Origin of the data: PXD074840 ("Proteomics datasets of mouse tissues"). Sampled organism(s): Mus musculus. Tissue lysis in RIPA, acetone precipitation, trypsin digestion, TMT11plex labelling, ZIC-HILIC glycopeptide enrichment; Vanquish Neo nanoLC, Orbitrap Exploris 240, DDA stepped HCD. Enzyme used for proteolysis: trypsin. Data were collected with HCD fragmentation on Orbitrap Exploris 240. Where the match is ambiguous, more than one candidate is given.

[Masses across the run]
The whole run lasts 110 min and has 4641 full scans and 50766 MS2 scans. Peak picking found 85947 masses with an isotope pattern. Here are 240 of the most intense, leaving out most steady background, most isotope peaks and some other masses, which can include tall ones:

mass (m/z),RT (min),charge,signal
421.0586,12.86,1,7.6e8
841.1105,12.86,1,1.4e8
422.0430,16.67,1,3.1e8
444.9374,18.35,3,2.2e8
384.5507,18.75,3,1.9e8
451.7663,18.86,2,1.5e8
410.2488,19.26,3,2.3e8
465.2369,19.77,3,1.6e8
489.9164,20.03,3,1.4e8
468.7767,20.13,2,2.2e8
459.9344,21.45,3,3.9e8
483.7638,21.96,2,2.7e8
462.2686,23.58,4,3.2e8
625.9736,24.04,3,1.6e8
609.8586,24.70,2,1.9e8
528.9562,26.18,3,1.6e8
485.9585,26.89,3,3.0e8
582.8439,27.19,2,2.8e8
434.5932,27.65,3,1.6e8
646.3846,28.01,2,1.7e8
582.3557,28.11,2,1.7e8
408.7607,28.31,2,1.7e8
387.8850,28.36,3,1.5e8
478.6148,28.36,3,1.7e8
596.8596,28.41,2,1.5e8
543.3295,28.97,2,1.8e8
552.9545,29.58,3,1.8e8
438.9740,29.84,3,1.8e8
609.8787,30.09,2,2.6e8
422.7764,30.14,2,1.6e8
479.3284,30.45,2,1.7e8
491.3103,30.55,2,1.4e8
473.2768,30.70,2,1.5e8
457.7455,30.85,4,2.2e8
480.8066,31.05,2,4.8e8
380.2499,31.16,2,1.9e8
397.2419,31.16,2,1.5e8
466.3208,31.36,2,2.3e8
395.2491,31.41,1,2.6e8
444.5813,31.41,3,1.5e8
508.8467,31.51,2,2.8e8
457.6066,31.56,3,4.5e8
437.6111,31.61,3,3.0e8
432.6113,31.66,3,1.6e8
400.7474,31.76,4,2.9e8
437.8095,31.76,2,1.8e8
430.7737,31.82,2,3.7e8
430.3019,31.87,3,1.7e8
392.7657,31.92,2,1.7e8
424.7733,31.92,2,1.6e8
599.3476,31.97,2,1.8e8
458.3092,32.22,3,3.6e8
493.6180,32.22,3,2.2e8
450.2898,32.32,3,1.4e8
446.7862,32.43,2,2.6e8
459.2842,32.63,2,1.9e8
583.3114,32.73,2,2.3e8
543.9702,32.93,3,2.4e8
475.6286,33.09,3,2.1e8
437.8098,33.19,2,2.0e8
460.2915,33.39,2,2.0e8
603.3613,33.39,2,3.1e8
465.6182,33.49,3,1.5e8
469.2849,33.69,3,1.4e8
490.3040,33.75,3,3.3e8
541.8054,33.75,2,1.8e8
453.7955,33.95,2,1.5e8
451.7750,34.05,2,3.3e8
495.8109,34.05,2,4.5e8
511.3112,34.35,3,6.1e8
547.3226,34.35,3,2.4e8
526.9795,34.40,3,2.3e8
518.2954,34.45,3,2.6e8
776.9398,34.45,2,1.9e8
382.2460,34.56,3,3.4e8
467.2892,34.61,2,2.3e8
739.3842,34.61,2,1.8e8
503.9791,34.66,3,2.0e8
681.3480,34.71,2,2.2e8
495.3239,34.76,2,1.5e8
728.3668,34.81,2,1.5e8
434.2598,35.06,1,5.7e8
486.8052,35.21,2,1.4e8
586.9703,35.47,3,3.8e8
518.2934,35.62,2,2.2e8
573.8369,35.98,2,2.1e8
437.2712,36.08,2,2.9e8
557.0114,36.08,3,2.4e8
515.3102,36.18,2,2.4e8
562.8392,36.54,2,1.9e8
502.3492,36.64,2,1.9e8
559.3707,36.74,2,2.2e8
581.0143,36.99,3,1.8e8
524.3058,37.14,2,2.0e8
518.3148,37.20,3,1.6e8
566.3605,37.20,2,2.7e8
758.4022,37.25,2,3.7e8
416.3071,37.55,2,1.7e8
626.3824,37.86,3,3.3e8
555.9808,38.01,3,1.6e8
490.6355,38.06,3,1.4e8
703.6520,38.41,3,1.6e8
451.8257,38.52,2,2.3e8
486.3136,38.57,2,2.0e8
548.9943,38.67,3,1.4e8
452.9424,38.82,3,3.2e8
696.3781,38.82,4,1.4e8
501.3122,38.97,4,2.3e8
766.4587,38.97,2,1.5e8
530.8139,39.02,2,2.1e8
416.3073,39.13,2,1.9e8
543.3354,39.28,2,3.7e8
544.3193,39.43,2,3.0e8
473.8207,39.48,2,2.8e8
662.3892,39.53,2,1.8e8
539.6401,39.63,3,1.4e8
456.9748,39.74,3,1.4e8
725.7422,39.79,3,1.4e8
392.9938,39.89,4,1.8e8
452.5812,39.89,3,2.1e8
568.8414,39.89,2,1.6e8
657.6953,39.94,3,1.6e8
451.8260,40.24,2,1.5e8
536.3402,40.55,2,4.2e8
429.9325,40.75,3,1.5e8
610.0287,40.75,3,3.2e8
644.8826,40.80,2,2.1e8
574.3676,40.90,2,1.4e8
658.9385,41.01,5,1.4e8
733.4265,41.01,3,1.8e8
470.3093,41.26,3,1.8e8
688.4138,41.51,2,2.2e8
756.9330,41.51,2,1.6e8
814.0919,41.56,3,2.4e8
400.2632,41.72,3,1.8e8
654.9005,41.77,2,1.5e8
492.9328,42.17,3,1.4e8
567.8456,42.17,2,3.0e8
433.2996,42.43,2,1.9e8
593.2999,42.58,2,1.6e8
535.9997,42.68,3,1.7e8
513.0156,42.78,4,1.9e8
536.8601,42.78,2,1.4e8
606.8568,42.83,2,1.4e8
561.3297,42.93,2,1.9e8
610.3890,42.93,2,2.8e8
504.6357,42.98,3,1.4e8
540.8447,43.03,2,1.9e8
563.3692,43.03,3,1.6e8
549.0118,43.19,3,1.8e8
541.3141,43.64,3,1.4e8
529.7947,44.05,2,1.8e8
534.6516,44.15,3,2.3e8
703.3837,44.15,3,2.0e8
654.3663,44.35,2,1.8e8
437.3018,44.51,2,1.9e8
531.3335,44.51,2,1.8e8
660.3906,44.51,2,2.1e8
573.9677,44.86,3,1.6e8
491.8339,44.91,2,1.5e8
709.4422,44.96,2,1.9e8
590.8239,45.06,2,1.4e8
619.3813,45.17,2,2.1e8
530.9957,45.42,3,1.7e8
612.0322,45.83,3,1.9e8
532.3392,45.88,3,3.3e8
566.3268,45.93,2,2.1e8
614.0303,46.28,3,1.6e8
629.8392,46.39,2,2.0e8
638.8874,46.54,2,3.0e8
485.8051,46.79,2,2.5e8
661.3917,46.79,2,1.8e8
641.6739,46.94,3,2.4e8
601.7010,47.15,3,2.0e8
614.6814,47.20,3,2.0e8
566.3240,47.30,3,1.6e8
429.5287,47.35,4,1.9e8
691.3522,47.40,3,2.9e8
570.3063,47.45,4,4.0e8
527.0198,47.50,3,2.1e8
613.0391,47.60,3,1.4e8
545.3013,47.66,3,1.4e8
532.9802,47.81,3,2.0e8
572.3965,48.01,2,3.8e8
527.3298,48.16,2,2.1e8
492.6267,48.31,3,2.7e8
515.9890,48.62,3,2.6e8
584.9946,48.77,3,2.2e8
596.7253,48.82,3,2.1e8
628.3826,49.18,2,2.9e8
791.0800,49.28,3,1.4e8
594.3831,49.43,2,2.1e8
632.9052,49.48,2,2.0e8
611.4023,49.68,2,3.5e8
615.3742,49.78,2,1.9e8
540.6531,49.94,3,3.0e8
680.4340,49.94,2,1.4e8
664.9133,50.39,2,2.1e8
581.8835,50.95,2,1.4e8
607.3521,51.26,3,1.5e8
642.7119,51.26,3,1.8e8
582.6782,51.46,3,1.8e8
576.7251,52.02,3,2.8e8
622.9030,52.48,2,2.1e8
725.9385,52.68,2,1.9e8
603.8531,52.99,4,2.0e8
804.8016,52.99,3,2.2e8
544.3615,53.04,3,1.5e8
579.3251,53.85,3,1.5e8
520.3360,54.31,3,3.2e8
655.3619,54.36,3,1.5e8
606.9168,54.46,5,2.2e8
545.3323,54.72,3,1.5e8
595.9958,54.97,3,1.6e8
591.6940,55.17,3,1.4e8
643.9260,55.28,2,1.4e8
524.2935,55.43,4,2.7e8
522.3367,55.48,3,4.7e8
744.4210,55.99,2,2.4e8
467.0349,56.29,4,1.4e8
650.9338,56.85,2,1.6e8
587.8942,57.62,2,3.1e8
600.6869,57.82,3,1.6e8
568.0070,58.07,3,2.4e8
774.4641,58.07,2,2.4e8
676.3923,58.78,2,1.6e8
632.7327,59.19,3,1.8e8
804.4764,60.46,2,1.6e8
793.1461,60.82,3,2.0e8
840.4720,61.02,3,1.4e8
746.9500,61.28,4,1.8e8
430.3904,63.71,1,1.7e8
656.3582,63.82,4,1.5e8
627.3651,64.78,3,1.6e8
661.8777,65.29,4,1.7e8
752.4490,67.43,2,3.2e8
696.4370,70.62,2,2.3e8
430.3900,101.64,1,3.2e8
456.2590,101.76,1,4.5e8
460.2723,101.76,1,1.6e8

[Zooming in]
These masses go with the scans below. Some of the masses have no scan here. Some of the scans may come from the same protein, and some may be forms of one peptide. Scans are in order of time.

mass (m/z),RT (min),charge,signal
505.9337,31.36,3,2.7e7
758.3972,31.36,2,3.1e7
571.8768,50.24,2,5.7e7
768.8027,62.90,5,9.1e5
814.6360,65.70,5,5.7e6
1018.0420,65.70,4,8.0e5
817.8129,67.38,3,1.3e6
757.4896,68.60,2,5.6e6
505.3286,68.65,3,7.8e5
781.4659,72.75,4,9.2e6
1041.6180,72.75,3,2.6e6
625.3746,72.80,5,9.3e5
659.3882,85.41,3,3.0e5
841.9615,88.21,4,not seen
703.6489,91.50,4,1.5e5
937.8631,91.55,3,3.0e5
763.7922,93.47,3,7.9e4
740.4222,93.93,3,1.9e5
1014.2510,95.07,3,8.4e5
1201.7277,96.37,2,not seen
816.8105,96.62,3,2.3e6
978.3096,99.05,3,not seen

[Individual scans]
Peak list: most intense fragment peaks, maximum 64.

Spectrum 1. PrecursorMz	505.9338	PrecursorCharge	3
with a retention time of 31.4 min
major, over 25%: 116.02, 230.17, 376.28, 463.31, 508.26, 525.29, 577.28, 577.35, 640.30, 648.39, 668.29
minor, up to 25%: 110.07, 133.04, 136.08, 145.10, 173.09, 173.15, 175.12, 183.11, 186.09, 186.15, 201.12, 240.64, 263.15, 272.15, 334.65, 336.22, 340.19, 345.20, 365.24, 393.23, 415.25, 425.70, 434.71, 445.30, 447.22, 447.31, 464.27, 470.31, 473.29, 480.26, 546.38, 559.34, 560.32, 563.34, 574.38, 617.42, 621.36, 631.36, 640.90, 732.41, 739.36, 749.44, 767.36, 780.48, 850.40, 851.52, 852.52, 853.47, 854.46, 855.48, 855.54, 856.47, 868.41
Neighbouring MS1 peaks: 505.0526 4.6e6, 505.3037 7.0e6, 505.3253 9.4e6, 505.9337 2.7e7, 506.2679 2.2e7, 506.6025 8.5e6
Matched peaks: y1 = 376.28, y2 = 463.31, y3 = 577.35, y4 = 648.39, y5 = 749.44, b1 = 345.20, b2 = 508.26, b3 = 668.29, b4 = 767.36, b5 = 868.41, y2-H2O = 445.30, y3-H2O = 559.34, y3-NH3 = 560.32, y4-NH3 = 631.36, y5-NH3 = 732.41, b5-H2O = 850.40, a2 = 480.26, a3 = 640.30, a4 = 739.36, int TA-CO = 145.10, int TA = 173.09, int VT-H2O = 183.11, int AN = 186.09, int VT = 201.12, imm(C(cam)) = 133.04, imm(Y) = 136.08, tag ion = 230.17
Leading candidate: (tmt)-DYC(cam)VTANSK(tmt) (near certain)
Source protein: L-lactate dehydrogenase A chain (Ldha, P06151)

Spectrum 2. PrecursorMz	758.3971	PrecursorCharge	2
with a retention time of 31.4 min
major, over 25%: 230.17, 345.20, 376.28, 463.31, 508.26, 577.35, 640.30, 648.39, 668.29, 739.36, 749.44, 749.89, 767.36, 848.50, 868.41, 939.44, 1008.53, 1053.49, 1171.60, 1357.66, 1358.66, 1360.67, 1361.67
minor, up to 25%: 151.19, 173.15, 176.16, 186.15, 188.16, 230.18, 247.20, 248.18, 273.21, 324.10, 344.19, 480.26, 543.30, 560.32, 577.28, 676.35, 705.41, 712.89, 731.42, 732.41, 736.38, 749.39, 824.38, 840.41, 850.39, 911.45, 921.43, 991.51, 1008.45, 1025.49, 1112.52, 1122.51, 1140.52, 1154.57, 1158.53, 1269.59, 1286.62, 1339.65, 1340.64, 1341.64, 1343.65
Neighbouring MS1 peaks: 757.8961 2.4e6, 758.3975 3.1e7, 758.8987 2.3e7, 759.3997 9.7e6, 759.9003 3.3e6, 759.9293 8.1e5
Same neutral mass as scan 1, in a different charge state and at about the same time. The peaks in common include scan 1's b3, b4, b5, y1, y2, y3, y4 and y5.
Matched peaks: y1 = 376.28, y2 = 463.31, y3 = 577.35, y4 = 648.39, y5 = 749.44, y6 = 848.50, y7 = 1008.53, y8 = 1171.60, b1 = 345.20, b2 = 508.26, b3 = 668.29, b4 = 767.36, b5 = 868.41, b6 = 939.44, b7 = 1053.49, b8 = 1140.52, y3-NH3 = 560.32, y5-H2O = 731.42, y5-NH3 = 732.41, y7-NH3 = 991.51, y8-NH3 = 1154.57, b5-H2O = 850.39, b6-H2O = 921.43, b8-H2O = 1122.51, a2 = 480.26, a3 = 640.30, a4 = 739.36, a5 = 840.41, a6 = 911.45, a7 = 1025.49, a8 = 1112.52, parent-H2O²⁺ = 749.39, parent-NH3²⁺ = 749.89, int YC(cam) = 324.10, tag ion = 230.17
Leading candidate: (tmt)-DYC(cam)VTANSK(tmt) (near certain)
Source protein: L-lactate dehydrogenase A chain (Ldha, P06151)

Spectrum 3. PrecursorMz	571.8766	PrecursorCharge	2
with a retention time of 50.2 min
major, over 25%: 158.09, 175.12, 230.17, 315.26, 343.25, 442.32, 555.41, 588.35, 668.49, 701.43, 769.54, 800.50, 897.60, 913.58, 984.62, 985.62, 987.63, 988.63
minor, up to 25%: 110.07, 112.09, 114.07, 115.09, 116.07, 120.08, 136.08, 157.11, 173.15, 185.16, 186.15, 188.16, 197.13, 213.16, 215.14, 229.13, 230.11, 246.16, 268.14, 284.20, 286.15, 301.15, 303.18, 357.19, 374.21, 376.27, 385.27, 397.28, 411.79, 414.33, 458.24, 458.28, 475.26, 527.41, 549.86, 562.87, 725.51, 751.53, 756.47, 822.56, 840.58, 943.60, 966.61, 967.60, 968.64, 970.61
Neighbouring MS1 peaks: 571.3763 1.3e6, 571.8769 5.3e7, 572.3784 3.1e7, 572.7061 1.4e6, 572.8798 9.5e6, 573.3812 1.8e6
Matched peaks: y1 = 175.12, y2 = 246.16, y3 = 303.18, y4 = 374.21, y5 = 475.26, y6 = 588.35, y7 = 701.43, y8 = 800.50, b1 = 343.25, b2 = 442.32, b3 = 555.41, b4 = 668.49, b5 = 769.54, b6 = 840.58, b7 = 897.60, b8 = 968.64, y1-H2O = 157.11, y1-NH3 = 158.09, y2-NH3 = 229.13, y3-NH3 = 286.15, y4-NH3 = 357.19, y5-NH3 = 458.24, b5-H2O = 751.53, b6-H2O = 822.56, a1 = 315.26, a2 = 414.33, a3 = 527.41, parent-H2O²⁺ = 562.87, int VI-CO = 185.16, int IT-H2O = 197.13, int VI = 213.16, int IT = 215.14, int TAG = 230.11, int TAGA = 301.15, imm(R-NH3) = 112.09, tag ion = 230.17
Leading candidate: (tmt)-LVIITAGAR (near certain)
Source protein: L-lactate dehydrogenase A chain (Ldha, P06151) (or a close relative)

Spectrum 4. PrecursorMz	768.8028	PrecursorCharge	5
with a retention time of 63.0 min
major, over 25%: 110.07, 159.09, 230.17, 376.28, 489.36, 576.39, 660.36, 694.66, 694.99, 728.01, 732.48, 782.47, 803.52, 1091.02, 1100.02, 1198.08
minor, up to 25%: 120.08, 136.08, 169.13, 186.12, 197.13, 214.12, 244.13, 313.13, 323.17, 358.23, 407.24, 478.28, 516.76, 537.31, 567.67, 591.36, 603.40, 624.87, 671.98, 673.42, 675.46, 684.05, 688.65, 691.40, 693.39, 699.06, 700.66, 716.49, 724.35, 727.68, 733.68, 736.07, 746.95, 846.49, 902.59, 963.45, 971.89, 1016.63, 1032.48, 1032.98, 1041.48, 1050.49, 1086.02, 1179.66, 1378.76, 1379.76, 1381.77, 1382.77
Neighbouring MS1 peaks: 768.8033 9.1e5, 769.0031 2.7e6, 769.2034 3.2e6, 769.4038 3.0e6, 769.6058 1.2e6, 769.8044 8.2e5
Matched peaks: y1 = 376.28, y2 = 489.36, y3 = 576.39, y4 = 675.46, y5 = 732.48, y6 = 803.52, y7 = 902.59, y8 = 1016.63, b4 = 407.24, b5 = 478.28, b6 = 591.36, b10²⁺ = 516.76, b18²⁺ = 963.45, b20²⁺ = 1050.49, b20³⁺ = 700.66, b21²⁺ = 1100.02, b21³⁺ = 733.68, b23²⁺ = 1198.08, y5-NH3²⁺ = 358.23, b20-H2O²⁺ = 1041.48, b21-H2O²⁺ = 1091.02, int VP-CO = 169.13, int VN-CO = 186.12, int VP = 197.13, int VN = 214.12, int SGV = 244.13, imm(H) = 110.07, imm(W) = 159.09, tag ion = 230.17
Leading candidate: LGVHALSC(cam)HGWVLGEHGDSSVPVWSGVNVAGVSLK(tmt) (very likely)
Source protein: L-lactate dehydrogenase A chain (Ldha, P06151)

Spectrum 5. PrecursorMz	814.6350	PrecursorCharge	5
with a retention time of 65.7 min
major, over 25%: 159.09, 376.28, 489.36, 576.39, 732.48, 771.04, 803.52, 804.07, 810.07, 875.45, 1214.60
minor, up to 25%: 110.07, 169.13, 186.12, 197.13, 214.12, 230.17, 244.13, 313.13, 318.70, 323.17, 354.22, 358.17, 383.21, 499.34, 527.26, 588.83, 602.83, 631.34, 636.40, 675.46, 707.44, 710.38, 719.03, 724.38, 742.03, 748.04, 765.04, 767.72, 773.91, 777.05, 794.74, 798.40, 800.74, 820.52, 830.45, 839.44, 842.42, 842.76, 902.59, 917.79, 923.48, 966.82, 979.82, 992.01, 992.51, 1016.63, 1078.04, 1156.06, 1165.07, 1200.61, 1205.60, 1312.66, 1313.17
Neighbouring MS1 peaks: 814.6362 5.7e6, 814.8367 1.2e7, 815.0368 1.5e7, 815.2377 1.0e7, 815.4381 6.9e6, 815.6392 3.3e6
Against scan 4, the neutral mass is about 229.16 Da heavier. Shared peaks include scan 4's y1, y2, y3, y4, y5, y6, y7 and y8. Moved by the same mass, divided by the ion's charge: scan 4's b4 to 636.40, b5 to 707.44, b6 to 820.52, b10²⁺ to 631.34, b18²⁺ to 1078.04.
Matched peaks: y1 = 376.28, y2 = 489.36, y3 = 576.39, y4 = 675.46, y5 = 732.48, y6 = 803.52, y7 = 902.59, y8 = 1016.63, b3 = 499.34, b4 = 636.40, b4²⁺ = 318.70, b5 = 707.44, b5²⁺ = 354.22, b6 = 820.52, b9²⁺ = 602.83, b10²⁺ = 631.34, b11²⁺ = 724.38, b12²⁺ = 773.91, b13²⁺ = 830.45, b15²⁺ = 923.48, b16²⁺ = 992.01, b18²⁺ = 1078.04, b18³⁺ = 719.03, b19³⁺ = 748.04, b20²⁺ = 1165.07, b20³⁺ = 777.05, b21²⁺ = 1214.60, b21³⁺ = 810.07, b22³⁺ = 842.42, b23²⁺ = 1312.66, b23³⁺ = 875.45, b20-H2O²⁺ = 1156.06, b21-H2O²⁺ = 1205.60, int VP-CO = 169.13, int VN-CO = 186.12, int VP = 197.13, int VN = 214.12, int SGV = 244.13, int SGVN = 358.17, int PVW = 383.21, int PVWSG = 527.26, imm(H) = 110.07, imm(W) = 159.09, tag ion = 230.17, b22³⁺ isotope = 842.76, b16²⁺ isotope = 992.51, b23²⁺ isotope = 1313.17
Leading candidate: (tmt)-LGVHALSC(cam)HGWVLGEHGDSSVPVWSGVNVAGVSLK(tmt) (near certain)
Source protein: L-lactate dehydrogenase A chain (Ldha, P06151)

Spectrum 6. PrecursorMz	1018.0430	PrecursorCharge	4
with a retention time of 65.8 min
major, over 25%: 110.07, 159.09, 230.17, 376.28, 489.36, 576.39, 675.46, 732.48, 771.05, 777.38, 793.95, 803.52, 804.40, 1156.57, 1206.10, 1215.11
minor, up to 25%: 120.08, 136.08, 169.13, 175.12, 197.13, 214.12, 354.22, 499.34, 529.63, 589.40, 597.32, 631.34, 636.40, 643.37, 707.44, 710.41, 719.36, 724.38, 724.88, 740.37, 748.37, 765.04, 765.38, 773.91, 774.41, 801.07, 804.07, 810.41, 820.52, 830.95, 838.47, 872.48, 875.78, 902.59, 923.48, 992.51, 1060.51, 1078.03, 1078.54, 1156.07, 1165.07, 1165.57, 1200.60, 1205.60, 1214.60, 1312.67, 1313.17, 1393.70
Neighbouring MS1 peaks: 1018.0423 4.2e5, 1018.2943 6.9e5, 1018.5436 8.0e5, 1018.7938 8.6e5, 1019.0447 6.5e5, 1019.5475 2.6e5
Same neutral mass as scan 5, at another charge and at about the same time. The peaks in common include scan 5's b23²⁺, y1, y2, y3, y4, y5, y6 and y7.
Matched peaks: y1 = 376.28, y2 = 489.36, y3 = 576.39, y4 = 675.46, y5 = 732.48, y6 = 803.52, y7 = 902.59, b3 = 499.34, b4 = 636.40, b5 = 707.44, b5²⁺ = 354.22, b6 = 820.52, b10²⁺ = 631.34, b11²⁺ = 724.38, b12²⁺ = 773.91, b15²⁺ = 923.48, b18²⁺ = 1078.03, b20²⁺ = 1165.07, b21²⁺ = 1214.60, b23²⁺ = 1312.67, b20-H2O²⁺ = 1156.07, b21-H2O²⁺ = 1205.60, int VP-CO = 169.13, int VP = 197.13, int VN = 214.12, imm(H) = 110.07, imm(W) = 159.09, tag ion = 230.17, b11²⁺ isotope = 724.88, b12²⁺ isotope = 774.41, b18²⁺ isotope = 1078.54, b20-H2O²⁺ isotope = 1156.57, b20²⁺ isotope = 1165.57, b21-H2O²⁺ isotope = 1206.10, b23²⁺ isotope = 1313.17
Leading candidate: (tmt)-LGVHALSC(cam)HGWVLGEHGDSSVPVWSGVNVAGVSLK(tmt) (near certain)
Source protein: L-lactate dehydrogenase A chain (Ldha, P06151)

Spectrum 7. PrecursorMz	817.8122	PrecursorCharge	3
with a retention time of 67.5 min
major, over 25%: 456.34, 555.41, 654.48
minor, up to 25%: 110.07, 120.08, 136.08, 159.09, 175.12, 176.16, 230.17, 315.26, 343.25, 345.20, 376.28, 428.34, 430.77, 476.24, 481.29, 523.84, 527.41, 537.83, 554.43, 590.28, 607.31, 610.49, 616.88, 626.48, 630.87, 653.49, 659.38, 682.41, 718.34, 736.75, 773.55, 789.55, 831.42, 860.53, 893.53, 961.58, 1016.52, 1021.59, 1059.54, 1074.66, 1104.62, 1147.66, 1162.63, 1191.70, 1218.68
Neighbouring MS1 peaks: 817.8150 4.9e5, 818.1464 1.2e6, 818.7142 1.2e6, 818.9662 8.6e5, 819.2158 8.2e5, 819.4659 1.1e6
Matched peaks: y5 = 893.53, y6 = 1021.59, y8 = 1191.70, b4 = 860.53, b4²⁺ = 430.77, b5 = 961.58, b5²⁺ = 481.29, b6 = 1074.66, b6²⁺ = 537.83, b7²⁺ = 630.87, b8²⁺ = 659.38, imm(F) = 120.08, imm(W) = 159.09, tag ion = 230.17
Leading candidate: (tmt)-K(tmt)SADTLWGIQK(tmt)ELQF (very likely)
Source protein: L-lactate dehydrogenase A chain (Ldha, P06151)

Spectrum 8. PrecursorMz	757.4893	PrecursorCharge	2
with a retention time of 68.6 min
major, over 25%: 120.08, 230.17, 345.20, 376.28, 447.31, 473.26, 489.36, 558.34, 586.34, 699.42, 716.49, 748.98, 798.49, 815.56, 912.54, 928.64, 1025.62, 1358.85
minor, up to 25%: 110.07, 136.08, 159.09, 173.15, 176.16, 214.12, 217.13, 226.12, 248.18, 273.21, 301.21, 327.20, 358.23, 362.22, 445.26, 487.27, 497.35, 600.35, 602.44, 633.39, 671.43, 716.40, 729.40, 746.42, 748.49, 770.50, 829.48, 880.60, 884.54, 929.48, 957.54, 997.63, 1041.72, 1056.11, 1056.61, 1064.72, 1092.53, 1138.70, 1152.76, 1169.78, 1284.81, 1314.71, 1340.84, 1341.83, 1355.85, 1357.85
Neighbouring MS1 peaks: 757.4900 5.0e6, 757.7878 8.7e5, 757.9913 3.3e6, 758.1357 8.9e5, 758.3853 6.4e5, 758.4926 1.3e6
Matched peaks: y1 = 376.28, y2 = 489.36, y3 = 602.44, y4 = 716.49, y5 = 815.56, y6 = 928.64, y7 = 1041.72, y8 = 1169.78, b1 = 345.20, b2 = 473.26, b3 = 586.34, b4 = 699.42, b5 = 798.49, b6 = 912.54, b7 = 1025.62, b8 = 1138.70, y8-NH3 = 1152.76, a2 = 445.26, a3 = 558.34, a4 = 671.43, a5 = 770.50, a6 = 884.54, a7 = 997.63, parent-H2O²⁺ = 748.49, parent-NH3²⁺ = 748.98, int VN = 214.12, int IVN = 327.20, tag ion = 230.17
Leading candidate: (tmt)-DQLIVNLLK(tmt) (near certain)
Source protein: L-lactate dehydrogenase A chain (Ldha, P06151)
Likely interfering peptide: (tmt)-VAMANIQPQMLVAGATSIAR (3+, m/z 757.76): b5 = 716.40, y8 = 746.42, b6 = 829.48, b7 = 957.54, y13 = 1314.71

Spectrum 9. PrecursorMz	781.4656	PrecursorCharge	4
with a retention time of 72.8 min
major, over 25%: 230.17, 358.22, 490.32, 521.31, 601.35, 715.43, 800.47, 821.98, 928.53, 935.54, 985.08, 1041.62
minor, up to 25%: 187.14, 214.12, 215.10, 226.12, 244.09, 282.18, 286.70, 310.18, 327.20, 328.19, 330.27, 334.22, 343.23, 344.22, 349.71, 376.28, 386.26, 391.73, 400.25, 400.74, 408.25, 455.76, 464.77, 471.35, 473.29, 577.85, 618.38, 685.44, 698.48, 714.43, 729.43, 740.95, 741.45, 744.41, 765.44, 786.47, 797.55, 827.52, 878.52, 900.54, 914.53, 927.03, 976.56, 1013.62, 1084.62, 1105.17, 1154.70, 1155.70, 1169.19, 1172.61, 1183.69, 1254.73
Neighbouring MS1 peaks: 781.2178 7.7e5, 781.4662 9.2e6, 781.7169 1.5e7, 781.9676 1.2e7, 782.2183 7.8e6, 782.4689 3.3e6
Matched peaks: y1 = 376.28, y2 = 490.32, y3 = 618.38, y4 = 715.43, y4²⁺ = 358.22, y5 = 786.47, y6 = 914.53, y8 = 1172.61, y9²⁺ = 765.44, y10²⁺ = 821.98, y11²⁺ = 878.52, y12²⁺ = 935.54, y13²⁺ = 985.08, b2 = 215.10, b3 = 328.19, b4 = 685.44, b4²⁺ = 343.23, b5 = 800.47, b5²⁺ = 400.74, b6 = 928.53, b6²⁺ = 464.77, b7 = 1041.62, b7²⁺ = 521.31, b8 = 1154.70, b8²⁺ = 577.85, b11²⁺ = 740.95, b15²⁺ = 1105.17, b16²⁺ = 1169.19, y2-NH3 = 473.29, y3-NH3 = 601.35, y4-NH3²⁺ = 349.71, y12-NH3²⁺ = 927.03, b3-H2O = 310.18, b4-H2O²⁺ = 334.22, b5-H2O²⁺ = 391.73, b6-H2O²⁺ = 455.76, a6 = 900.54, a7 = 1013.62, int VN = 214.12, int PQ = 226.12, int DQ = 244.09, int IVN = 327.20, int LK(tmt) = 471.35, int NLLK(tmt) = 698.48, int LK(tmt)DQ = 714.43, int LK(tmt)EE = 729.43, int K(tmt)EEQ = 744.41, tag ion = 230.17, b11²⁺ isotope = 741.45, b8 isotope = 1155.70
Leading candidate: (ac)-ATLK(tmt)DQLIVNLLK(tmt)EEQAPQNK(tmt) (near certain)
Source protein: L-lactate dehydrogenase A chain (Ldha, P06151)

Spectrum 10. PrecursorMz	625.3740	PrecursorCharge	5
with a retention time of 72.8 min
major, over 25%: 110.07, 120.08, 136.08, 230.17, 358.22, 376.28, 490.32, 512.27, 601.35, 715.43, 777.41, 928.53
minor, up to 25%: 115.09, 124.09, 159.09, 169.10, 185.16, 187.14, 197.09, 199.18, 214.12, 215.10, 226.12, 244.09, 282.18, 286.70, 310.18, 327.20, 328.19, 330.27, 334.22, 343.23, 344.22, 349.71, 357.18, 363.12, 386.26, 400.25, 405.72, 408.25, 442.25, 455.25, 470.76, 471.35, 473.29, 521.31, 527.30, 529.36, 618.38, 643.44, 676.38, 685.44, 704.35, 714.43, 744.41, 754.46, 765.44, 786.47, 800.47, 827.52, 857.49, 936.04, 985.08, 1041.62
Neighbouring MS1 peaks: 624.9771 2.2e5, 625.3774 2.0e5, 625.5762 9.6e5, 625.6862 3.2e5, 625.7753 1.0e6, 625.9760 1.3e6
The same neutral mass as scan 9, at another charge and at about the same time. Shared peaks include that scan's y1, y2, y3, y4, y4²⁺, y5, y9²⁺ and y13²⁺.
Matched peaks: y1 = 376.28, y2 = 490.32, y3 = 618.38, y4 = 715.43, y4²⁺ = 358.22, y5 = 786.47, y9²⁺ = 765.44, y13²⁺ = 985.08, b2 = 215.10, b3 = 328.19, b4 = 685.44, b4²⁺ = 343.23, b5 = 800.47, b6 = 928.53, b7 = 1041.62, b7²⁺ = 521.31, y2-NH3 = 473.29, y3-NH3 = 601.35, y4-NH3²⁺ = 349.71, b2-H2O = 197.09, b3-H2O = 310.18, b4-H2O²⁺ = 334.22, int AP = 169.10, int VN = 214.12, int PQ = 226.12, int DQ = 244.09, int IVN = 327.20, int DQL = 357.18, int LK(tmt) = 471.35, int LK(tmt)DQ = 714.43, int K(tmt)EEQ = 744.41, tag ion = 230.17
Leading candidate: (ac)-ATLK(tmt)DQLIVNLLK(tmt)EEQAPQNK(tmt) (near certain)
Source protein: L-lactate dehydrogenase A chain (Ldha, P06151)

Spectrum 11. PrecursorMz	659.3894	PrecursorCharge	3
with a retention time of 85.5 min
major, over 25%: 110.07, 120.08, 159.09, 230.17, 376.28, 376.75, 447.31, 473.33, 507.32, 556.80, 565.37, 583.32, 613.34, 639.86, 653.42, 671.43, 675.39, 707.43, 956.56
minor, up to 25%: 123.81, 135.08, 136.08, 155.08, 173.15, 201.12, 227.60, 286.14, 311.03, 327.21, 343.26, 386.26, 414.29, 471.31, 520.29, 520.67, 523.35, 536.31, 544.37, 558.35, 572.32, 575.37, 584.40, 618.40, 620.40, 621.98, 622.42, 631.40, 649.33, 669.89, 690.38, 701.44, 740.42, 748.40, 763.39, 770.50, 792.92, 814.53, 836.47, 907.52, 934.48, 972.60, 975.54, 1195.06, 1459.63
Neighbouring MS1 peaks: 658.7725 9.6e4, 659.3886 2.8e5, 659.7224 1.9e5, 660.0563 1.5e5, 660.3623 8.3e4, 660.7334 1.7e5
Matched peaks: y1 = 376.28, y2 = 507.32, y3 = 620.40, y4 = 707.43, y5 = 836.47, b2 = 414.29, b3 = 471.31, b4 = 584.40, b5 = 671.43, b6 = 770.50, b8 = 956.56, b5-H2O = 653.42, int VAD = 286.14, tag ion = 230.17
Leading candidate: (tmt)-AIGLSVADLAESIMK(tmt) (near certain)
Source protein: L-lactate dehydrogenase A chain (Ldha, P06151)

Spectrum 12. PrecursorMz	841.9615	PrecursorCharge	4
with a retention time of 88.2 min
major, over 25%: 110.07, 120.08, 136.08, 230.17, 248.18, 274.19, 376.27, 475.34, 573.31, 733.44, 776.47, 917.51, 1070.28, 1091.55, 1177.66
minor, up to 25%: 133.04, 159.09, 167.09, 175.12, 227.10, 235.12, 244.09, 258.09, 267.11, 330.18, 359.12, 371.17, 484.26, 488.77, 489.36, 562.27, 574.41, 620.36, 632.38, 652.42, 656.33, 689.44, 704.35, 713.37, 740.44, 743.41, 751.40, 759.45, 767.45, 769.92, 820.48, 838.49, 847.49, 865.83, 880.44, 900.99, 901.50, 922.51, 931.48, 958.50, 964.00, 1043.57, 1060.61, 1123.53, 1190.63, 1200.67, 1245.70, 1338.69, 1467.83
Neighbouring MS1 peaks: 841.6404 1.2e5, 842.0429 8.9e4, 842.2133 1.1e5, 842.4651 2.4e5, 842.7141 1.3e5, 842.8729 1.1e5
Matched peaks: y1 = 376.27, y2 = 475.34, y3 = 574.41, y4 = 689.44, y5 = 776.47, y8 = 1060.61, y10 = 1245.70, b4 = 620.36, b5 = 733.44, b6 = 847.49, b8 = 1091.55, b9 = 1190.63, int NED = 359.12, int PC(cam)I = 371.17, int PC(cam)IL = 484.26, imm(F) = 120.08, imm(C(cam)) = 133.04, imm(Y) = 136.08, tag ion = 230.17
Leading candidate: (tmt)-GLYGINEDVFLSVPC(cam)ILGQNGISDVVK(tmt) (very likely)
Source protein: L-lactate dehydrogenase A chain (Ldha, P06151)

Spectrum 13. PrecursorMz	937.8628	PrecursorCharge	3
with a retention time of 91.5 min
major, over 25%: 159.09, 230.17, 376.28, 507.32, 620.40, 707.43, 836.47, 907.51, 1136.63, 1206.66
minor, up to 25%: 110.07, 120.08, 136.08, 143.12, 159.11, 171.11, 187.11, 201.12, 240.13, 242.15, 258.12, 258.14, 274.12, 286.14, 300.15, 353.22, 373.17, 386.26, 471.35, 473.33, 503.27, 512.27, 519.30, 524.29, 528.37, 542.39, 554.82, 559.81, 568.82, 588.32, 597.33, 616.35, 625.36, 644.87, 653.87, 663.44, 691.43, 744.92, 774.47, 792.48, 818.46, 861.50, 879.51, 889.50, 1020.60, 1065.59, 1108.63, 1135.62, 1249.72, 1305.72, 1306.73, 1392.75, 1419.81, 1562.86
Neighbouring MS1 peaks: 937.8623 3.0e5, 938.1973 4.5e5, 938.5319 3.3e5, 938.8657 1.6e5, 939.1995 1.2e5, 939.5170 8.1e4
Compared with scan 11, the neutral mass is about 835.42 Da heavier. Recurring here: scan 11's y1, y2, y3, y4 and y5. Shifted by that mass: scan 11's b2 to 1249.72 (b9 here), b3 to 1306.73 (b10 here), b4 to 1419.81 (b11 here).
Matched peaks: y1 = 376.28, y2 = 507.32, y3 = 620.40, y4 = 707.43, y5 = 836.47, y6 = 907.51, y7 = 1020.60, y8 = 1135.62, y9 = 1206.66, y10 = 1305.72, y11 = 1392.75, y13 = 1562.86, b2 = 471.35, b3 = 528.37, b4 = 691.43, b5 = 792.48, b6 = 879.51, b7 = 1065.59, b8 = 1136.63, b8²⁺ = 568.82, b9 = 1249.72, b9²⁺ = 625.36, b10 = 1306.73, b10²⁺ = 653.87, b11 = 1419.81, y5-H2O = 818.46, y6-H2O = 889.50, b5-H2O = 774.47, b6-H2O = 861.50, b7-H2O²⁺ = 524.29, b8-H2O²⁺ = 559.81, b9-H2O²⁺ = 616.35, b10-H2O²⁺ = 644.87, b12-H2O²⁺ = 744.92, a4 = 663.44, a8 = 1108.63, int IG-CO = 143.12, int SV-CO = 159.11, int IG = 171.11, int SV = 187.11, int LS = 201.12, int GLS-H2O = 240.13, int AIG = 242.15, int WA = 258.12, int GLS = 258.14, int SW = 274.12, int VAD = 286.14, int ADL = 300.15, int SVAD = 373.17, imm(Y) = 136.08, imm(W) = 159.09, tag ion = 230.17
Leading candidate: LK(tmt)GYTSWAIGLSVADLAESIMK(tmt) (near certain)
Source protein: L-lactate dehydrogenase A chain (Ldha, P06151)

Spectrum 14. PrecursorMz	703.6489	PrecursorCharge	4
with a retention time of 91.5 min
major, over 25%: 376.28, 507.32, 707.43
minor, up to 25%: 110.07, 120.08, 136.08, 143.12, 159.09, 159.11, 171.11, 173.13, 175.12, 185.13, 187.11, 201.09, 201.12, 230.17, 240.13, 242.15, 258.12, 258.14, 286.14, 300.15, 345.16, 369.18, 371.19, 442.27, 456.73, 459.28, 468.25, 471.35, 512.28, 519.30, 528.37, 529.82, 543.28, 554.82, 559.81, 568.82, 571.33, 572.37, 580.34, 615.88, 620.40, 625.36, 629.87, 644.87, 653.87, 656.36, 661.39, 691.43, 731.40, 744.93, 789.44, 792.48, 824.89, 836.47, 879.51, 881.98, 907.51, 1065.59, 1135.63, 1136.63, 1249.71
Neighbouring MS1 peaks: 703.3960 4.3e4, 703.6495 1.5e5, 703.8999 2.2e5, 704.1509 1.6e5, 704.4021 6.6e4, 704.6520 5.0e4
Same neutral mass as scan 13, at another charge and at about the same time. The peaks in common include scan 13's b10²⁺, y1, y2, y3, y4, y5, y6 and y8.
Matched peaks: y1 = 376.28, y2 = 507.32, y3 = 620.40, y4 = 707.43, y5 = 836.47, y6 = 907.51, y8 = 1135.63, b2 = 471.35, b3 = 528.37, b4 = 691.43, b5 = 792.48, b6 = 879.51, b7 = 1065.59, b8 = 1136.63, b8²⁺ = 568.82, b9 = 1249.71, b9²⁺ = 625.36, b10²⁺ = 653.87, b8-H2O²⁺ = 559.81, b10-H2O²⁺ = 644.87, b12-H2O²⁺ = 744.93, int IG-CO = 143.12, int SV-CO = 159.11, int IG = 171.11, int LS-CO = 173.13, int AI = 185.13, int SV = 187.11, int AE = 201.09, int LS = 201.12, int GLS-H2O = 240.13, int AIG = 242.15, int WA = 258.12, int GLS = 258.14, int VAD = 286.14, int ADL = 300.15, int SWA = 345.16, int ADLA = 371.19, imm(Y) = 136.08, imm(W) = 159.09, tag ion = 230.17
Leading candidate: LK(tmt)GYTSWAIGLSVADLAESIMK(tmt) (near certain)
Source protein: L-lactate dehydrogenase A chain (Ldha, P06151)

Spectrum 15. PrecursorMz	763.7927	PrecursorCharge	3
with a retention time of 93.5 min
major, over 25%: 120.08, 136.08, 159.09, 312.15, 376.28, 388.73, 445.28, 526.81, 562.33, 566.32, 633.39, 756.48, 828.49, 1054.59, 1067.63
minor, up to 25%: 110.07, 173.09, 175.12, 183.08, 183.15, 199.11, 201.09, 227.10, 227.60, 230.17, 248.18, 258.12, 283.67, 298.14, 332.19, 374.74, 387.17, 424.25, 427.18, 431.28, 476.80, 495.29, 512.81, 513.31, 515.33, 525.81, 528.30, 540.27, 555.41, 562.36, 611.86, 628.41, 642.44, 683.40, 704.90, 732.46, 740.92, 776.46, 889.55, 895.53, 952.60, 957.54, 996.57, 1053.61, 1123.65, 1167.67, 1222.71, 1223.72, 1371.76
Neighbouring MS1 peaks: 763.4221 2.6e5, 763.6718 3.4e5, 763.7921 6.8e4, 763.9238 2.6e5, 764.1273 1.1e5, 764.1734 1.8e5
Matched peaks: y1 = 376.28, y2 = 562.36, y3 = 633.39, y4 = 732.46, y5 = 895.53, y6 = 996.57, b3 = 555.41, b4 = 642.44, b5 = 756.48, b7 = 952.60, b8 = 1067.63, int PVD = 312.15, imm(Y) = 136.08, imm(W) = 159.09, tag ion = 230.17
Leading candidate: (tmt)-LIVSNPVDILTYVAWK(tmt) (near certain)
Source protein: L-lactate dehydrogenase A chain (Ldha, P06151)

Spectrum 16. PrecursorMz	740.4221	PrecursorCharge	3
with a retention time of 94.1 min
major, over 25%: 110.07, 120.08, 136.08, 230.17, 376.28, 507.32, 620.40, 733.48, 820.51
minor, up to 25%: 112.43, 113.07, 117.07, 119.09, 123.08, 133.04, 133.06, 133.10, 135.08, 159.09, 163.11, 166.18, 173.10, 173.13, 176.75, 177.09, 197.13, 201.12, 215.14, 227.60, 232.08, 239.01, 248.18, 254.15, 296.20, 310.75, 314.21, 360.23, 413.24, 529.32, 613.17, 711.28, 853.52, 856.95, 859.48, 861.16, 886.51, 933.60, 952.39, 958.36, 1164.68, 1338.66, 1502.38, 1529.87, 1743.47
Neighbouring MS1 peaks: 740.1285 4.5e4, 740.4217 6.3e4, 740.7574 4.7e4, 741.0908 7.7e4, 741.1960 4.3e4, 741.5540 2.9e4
Matched peaks: y1 = 376.28, y2 = 507.32, y3 = 620.40, y4 = 733.48, y5 = 820.51, y6 = 933.60, y8 = 1164.68, b2 = 215.14, b3 = 314.21, b10 = 853.52, b2-H2O = 197.13, b3-H2O = 296.20, imm(C(cam)) = 133.04, tag ion = 230.17
Leading candidate: ITVVGVGAVGMAC(cam)AISILMK(tmt) (near certain)
Source protein: L-lactate dehydrogenase A chain (Ldha, P06151)

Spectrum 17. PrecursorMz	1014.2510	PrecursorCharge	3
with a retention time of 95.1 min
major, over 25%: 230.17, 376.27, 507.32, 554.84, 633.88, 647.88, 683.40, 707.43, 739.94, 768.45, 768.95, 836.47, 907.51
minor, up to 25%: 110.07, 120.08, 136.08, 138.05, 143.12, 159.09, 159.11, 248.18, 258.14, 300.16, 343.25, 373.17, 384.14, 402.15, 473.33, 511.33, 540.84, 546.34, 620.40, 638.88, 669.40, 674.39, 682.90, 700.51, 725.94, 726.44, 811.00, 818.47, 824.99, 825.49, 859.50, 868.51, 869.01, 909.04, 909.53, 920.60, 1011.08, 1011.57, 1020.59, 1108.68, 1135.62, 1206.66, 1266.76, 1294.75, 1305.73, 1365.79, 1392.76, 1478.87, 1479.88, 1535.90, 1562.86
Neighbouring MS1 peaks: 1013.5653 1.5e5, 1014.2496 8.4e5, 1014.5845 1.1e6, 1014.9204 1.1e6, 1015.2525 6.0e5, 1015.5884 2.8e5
Relative to scan 13, this peptide measures about 229.16 Da heavier. The peaks in common include scan 13's y5, y6, y7, y8, y9, y10, y11 and y13. Moved by the same mass: that scan's b2 to 700.51, b4 to 920.60, b6 to 1108.68, b7 to 1294.75, b8 to 1365.79.
Matched peaks: y1 = 376.27, y2 = 507.32, y3 = 620.40, y4 = 707.43, y5 = 836.47, y6 = 907.51, y7 = 1020.59, y8 = 1135.62, y9 = 1206.66, y10 = 1305.73, y11 = 1392.76, y13 = 1562.86, b1 = 343.25, b2 = 700.51, b4 = 920.60, b5²⁺ = 511.33, b6 = 1108.68, b6²⁺ = 554.84, b7 = 1294.75, b7²⁺ = 647.88, b8 = 1365.79, b8²⁺ = 683.40, b9 = 1478.87, b9²⁺ = 739.94, b10 = 1535.90, b10²⁺ = 768.45, b11²⁺ = 824.99, b12²⁺ = 868.51, b15²⁺ = 1011.08, y5-H2O = 818.47, b7-H2O²⁺ = 638.88, b8-H2O²⁺ = 674.39, b12-H2O²⁺ = 859.50, b13-H2O²⁺ = 909.04, b13-NH3²⁺ = 909.53, a7 = 1266.76, int GLS = 258.14, int ADL = 300.16, int SVAD = 373.17, imm(Y) = 136.08, imm(W) = 159.09, tag ion = 230.17, b10²⁺ isotope = 768.95, b11²⁺ isotope = 825.49, b12²⁺ isotope = 869.01, b15²⁺ isotope = 1011.57, b9 isotope = 1479.88
Leading candidate: (tmt)-LK(tmt)GYTSWAIGLSVADLAESIMK(tmt) (near certain)
Source protein: L-lactate dehydrogenase A chain (Ldha, P06151)

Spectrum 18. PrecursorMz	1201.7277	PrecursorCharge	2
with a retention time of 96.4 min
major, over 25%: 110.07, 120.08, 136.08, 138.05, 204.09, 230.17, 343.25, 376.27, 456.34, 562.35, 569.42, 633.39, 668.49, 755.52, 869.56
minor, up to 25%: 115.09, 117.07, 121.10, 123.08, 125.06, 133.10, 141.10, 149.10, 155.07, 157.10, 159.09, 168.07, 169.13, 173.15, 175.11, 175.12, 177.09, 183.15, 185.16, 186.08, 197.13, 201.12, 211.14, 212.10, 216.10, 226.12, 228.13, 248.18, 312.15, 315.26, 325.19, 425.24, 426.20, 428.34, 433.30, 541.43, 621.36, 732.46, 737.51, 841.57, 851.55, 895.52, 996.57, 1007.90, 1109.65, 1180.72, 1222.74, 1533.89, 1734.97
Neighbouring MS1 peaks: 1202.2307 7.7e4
Compared with scan 15, the neutral mass is about 113.08 Da heavier. Shared peaks include that scan's y1, y2, y3, y4, y5 and y6. Moved by the same mass: scan 15's b3 to 668.49 (b4 here), b4 to 755.52 (b5 here), b5 to 869.56 (b6 here), b8 to 1180.72 (b9 here).
Matched peaks: y1 = 376.27, y2 = 562.35, y3 = 633.39, y4 = 732.46, y5 = 895.52, y6 = 996.57, y7 = 1109.65, y8 = 1222.74, y11 = 1533.89, y13 = 1734.97, b1 = 343.25, b2 = 456.34, b3 = 569.42, b4 = 668.49, b5 = 755.52, b6 = 869.56, b9 = 1180.72, b5-H2O = 737.51, b6-H2O = 851.55, a1 = 315.26, a2 = 428.34, a3 = 541.43, a6 = 841.57, int PV-CO = 169.13, int PV = 197.13, int NP = 212.10, int PVD = 312.15, int PVDI = 425.24, int NPVD = 426.20, imm(Y) = 136.08, imm(W) = 159.09, tag ion = 230.17
Leading candidate: (tmt)-LLIVSNPVDILTYVAWK(tmt) (near certain)
Source protein: L-lactate dehydrogenase A chain (Ldha, P06151)

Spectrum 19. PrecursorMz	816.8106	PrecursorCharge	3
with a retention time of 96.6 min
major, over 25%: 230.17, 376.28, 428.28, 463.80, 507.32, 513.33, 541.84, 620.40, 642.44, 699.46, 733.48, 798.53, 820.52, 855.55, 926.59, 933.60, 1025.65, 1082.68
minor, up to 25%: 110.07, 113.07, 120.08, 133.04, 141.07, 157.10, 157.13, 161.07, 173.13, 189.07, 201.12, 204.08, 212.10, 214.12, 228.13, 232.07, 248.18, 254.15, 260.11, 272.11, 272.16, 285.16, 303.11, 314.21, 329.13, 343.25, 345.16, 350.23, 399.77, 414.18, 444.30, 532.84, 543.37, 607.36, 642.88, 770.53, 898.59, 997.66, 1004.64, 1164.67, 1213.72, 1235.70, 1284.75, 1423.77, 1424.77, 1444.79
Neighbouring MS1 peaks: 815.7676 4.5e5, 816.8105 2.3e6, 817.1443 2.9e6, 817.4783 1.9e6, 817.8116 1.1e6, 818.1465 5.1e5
Relative to scan 16, the neutral mass is about 229.17 Da heavier. Shared peaks include scan 16's y1, y2, y3, y4, y5, y6 and y8. Moved by the same mass: scan 16's b2 to 444.30, b3 to 543.37, b10 to 1082.68.
Matched peaks: y1 = 376.28, y2 = 507.32, y3 = 620.40, y4 = 733.48, y5 = 820.52, y6 = 933.60, y7 = 1004.64, y8 = 1164.67, y9 = 1235.70, y11 = 1423.77, b1 = 343.25, b2 = 444.30, b3 = 543.37, b4 = 642.44, b5 = 699.46, b6 = 798.53, b7 = 855.55, b8 = 926.59, b9 = 1025.65, b10 = 1082.68, b11 = 1213.72, b12 = 1284.75, b13 = 1444.79, a6 = 770.53, a8 = 898.59, a9 = 997.66, int VG = 157.10, int GM-CO = 161.07, int TV-CO = 173.13, int GM = 189.07, int TV = 201.12, int AC(cam)-CO = 204.08, int GVG = 214.12, int VGA = 228.13, int AC(cam) = 232.07, int AIS-H2O = 254.15, int GMA = 260.11, int AIS = 272.16, int GVGA = 285.16, int AC(cam)A = 303.11, int ISI = 314.21, int C(cam)AI = 345.16, imm(C(cam)) = 133.04, tag ion = 230.17, y11 isotope = 1424.77
Leading candidate: (tmt)-ITVVGVGAVGMAC(cam)AISILMK(tmt) (near certain)
Source protein: L-lactate dehydrogenase A chain (Ldha, P06151)

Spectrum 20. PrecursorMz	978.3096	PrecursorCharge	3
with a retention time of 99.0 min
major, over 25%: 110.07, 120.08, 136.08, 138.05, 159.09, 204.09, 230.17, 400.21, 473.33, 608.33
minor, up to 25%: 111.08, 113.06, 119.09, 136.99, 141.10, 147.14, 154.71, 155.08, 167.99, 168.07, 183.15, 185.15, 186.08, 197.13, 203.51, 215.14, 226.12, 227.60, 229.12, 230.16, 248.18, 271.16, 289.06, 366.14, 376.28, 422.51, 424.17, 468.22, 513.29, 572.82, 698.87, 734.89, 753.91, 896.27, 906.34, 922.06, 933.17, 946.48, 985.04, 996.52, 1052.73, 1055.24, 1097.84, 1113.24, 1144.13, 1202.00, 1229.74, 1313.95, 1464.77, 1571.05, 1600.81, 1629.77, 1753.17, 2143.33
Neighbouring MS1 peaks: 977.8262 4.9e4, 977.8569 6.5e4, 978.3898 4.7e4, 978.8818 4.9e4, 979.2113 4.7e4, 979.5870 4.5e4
Matched peaks: nothing assigned
Leading candidate: unassigned

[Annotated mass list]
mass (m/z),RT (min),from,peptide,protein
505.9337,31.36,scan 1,(tmt)-DYC(cam)VTANSK(tmt),Ldha
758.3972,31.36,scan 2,(tmt)-DYC(cam)VTANSK(tmt),Ldha
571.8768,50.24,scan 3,(tmt)-LVIITAGAR,Ldha (or a close relative)
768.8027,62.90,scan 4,LGVHALSC(cam)HGWVLGEHGDSSVPVWSGVNVAGVSLK(tmt),Ldha
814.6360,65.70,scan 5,(tmt)-LGVHALSC(cam)HGWVLGEHGDSSVPVWSGVNVAGVSLK(tmt),Ldha
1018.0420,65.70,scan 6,(tmt)-LGVHALSC(cam)HGWVLGEHGDSSVPVWSGVNVAGVSLK(tmt),Ldha
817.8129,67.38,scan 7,(tmt)-K(tmt)SADTLWGIQK(tmt)ELQF,Ldha
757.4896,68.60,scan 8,(tmt)-DQLIVNLLK(tmt),Ldha
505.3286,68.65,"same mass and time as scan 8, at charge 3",(tmt)-DQLIVNLLK(tmt),Ldha
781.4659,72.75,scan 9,(ac)-ATLK(tmt)DQLIVNLLK(tmt)EEQAPQNK(tmt),Ldha
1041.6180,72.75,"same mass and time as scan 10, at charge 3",(ac)-ATLK(tmt)DQLIVNLLK(tmt)EEQAPQNK(tmt),Ldha
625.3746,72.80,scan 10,(ac)-ATLK(tmt)DQLIVNLLK(tmt)EEQAPQNK(tmt),Ldha
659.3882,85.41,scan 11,(tmt)-AIGLSVADLAESIMK(tmt),Ldha
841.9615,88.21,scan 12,(tmt)-GLYGINEDVFLSVPC(cam)ILGQNGISDVVK(tmt),Ldha
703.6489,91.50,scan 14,LK(tmt)GYTSWAIGLSVADLAESIMK(tmt),Ldha
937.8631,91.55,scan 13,LK(tmt)GYTSWAIGLSVADLAESIMK(tmt),Ldha
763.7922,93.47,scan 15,(tmt)-LIVSNPVDILTYVAWK(tmt),Ldha
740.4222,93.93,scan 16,ITVVGVGAVGMAC(cam)AISILMK(tmt),Ldha
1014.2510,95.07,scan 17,(tmt)-LK(tmt)GYTSWAIGLSVADLAESIMK(tmt),Ldha
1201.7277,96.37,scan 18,(tmt)-LLIVSNPVDILTYVAWK(tmt),Ldha
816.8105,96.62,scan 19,(tmt)-ITVVGVGAVGMAC(cam)AISILMK(tmt),Ldha
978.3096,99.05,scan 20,unknown,-

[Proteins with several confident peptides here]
- Scans 1, 2, 3, 4, 5, 6, 7, 8, 9, 10, 11, 12, 13, 14, 15, 16, 17, 18 and 19: 12 peptides of L-lactate dehydrogenase A chain (Ldha, P06151). These scans cover residues 2-42, 82-99, 133-149, 178-212, 244-265, 279-305 and 318-332 of its 332 residues. 1 of the peptides could also come from a close relative.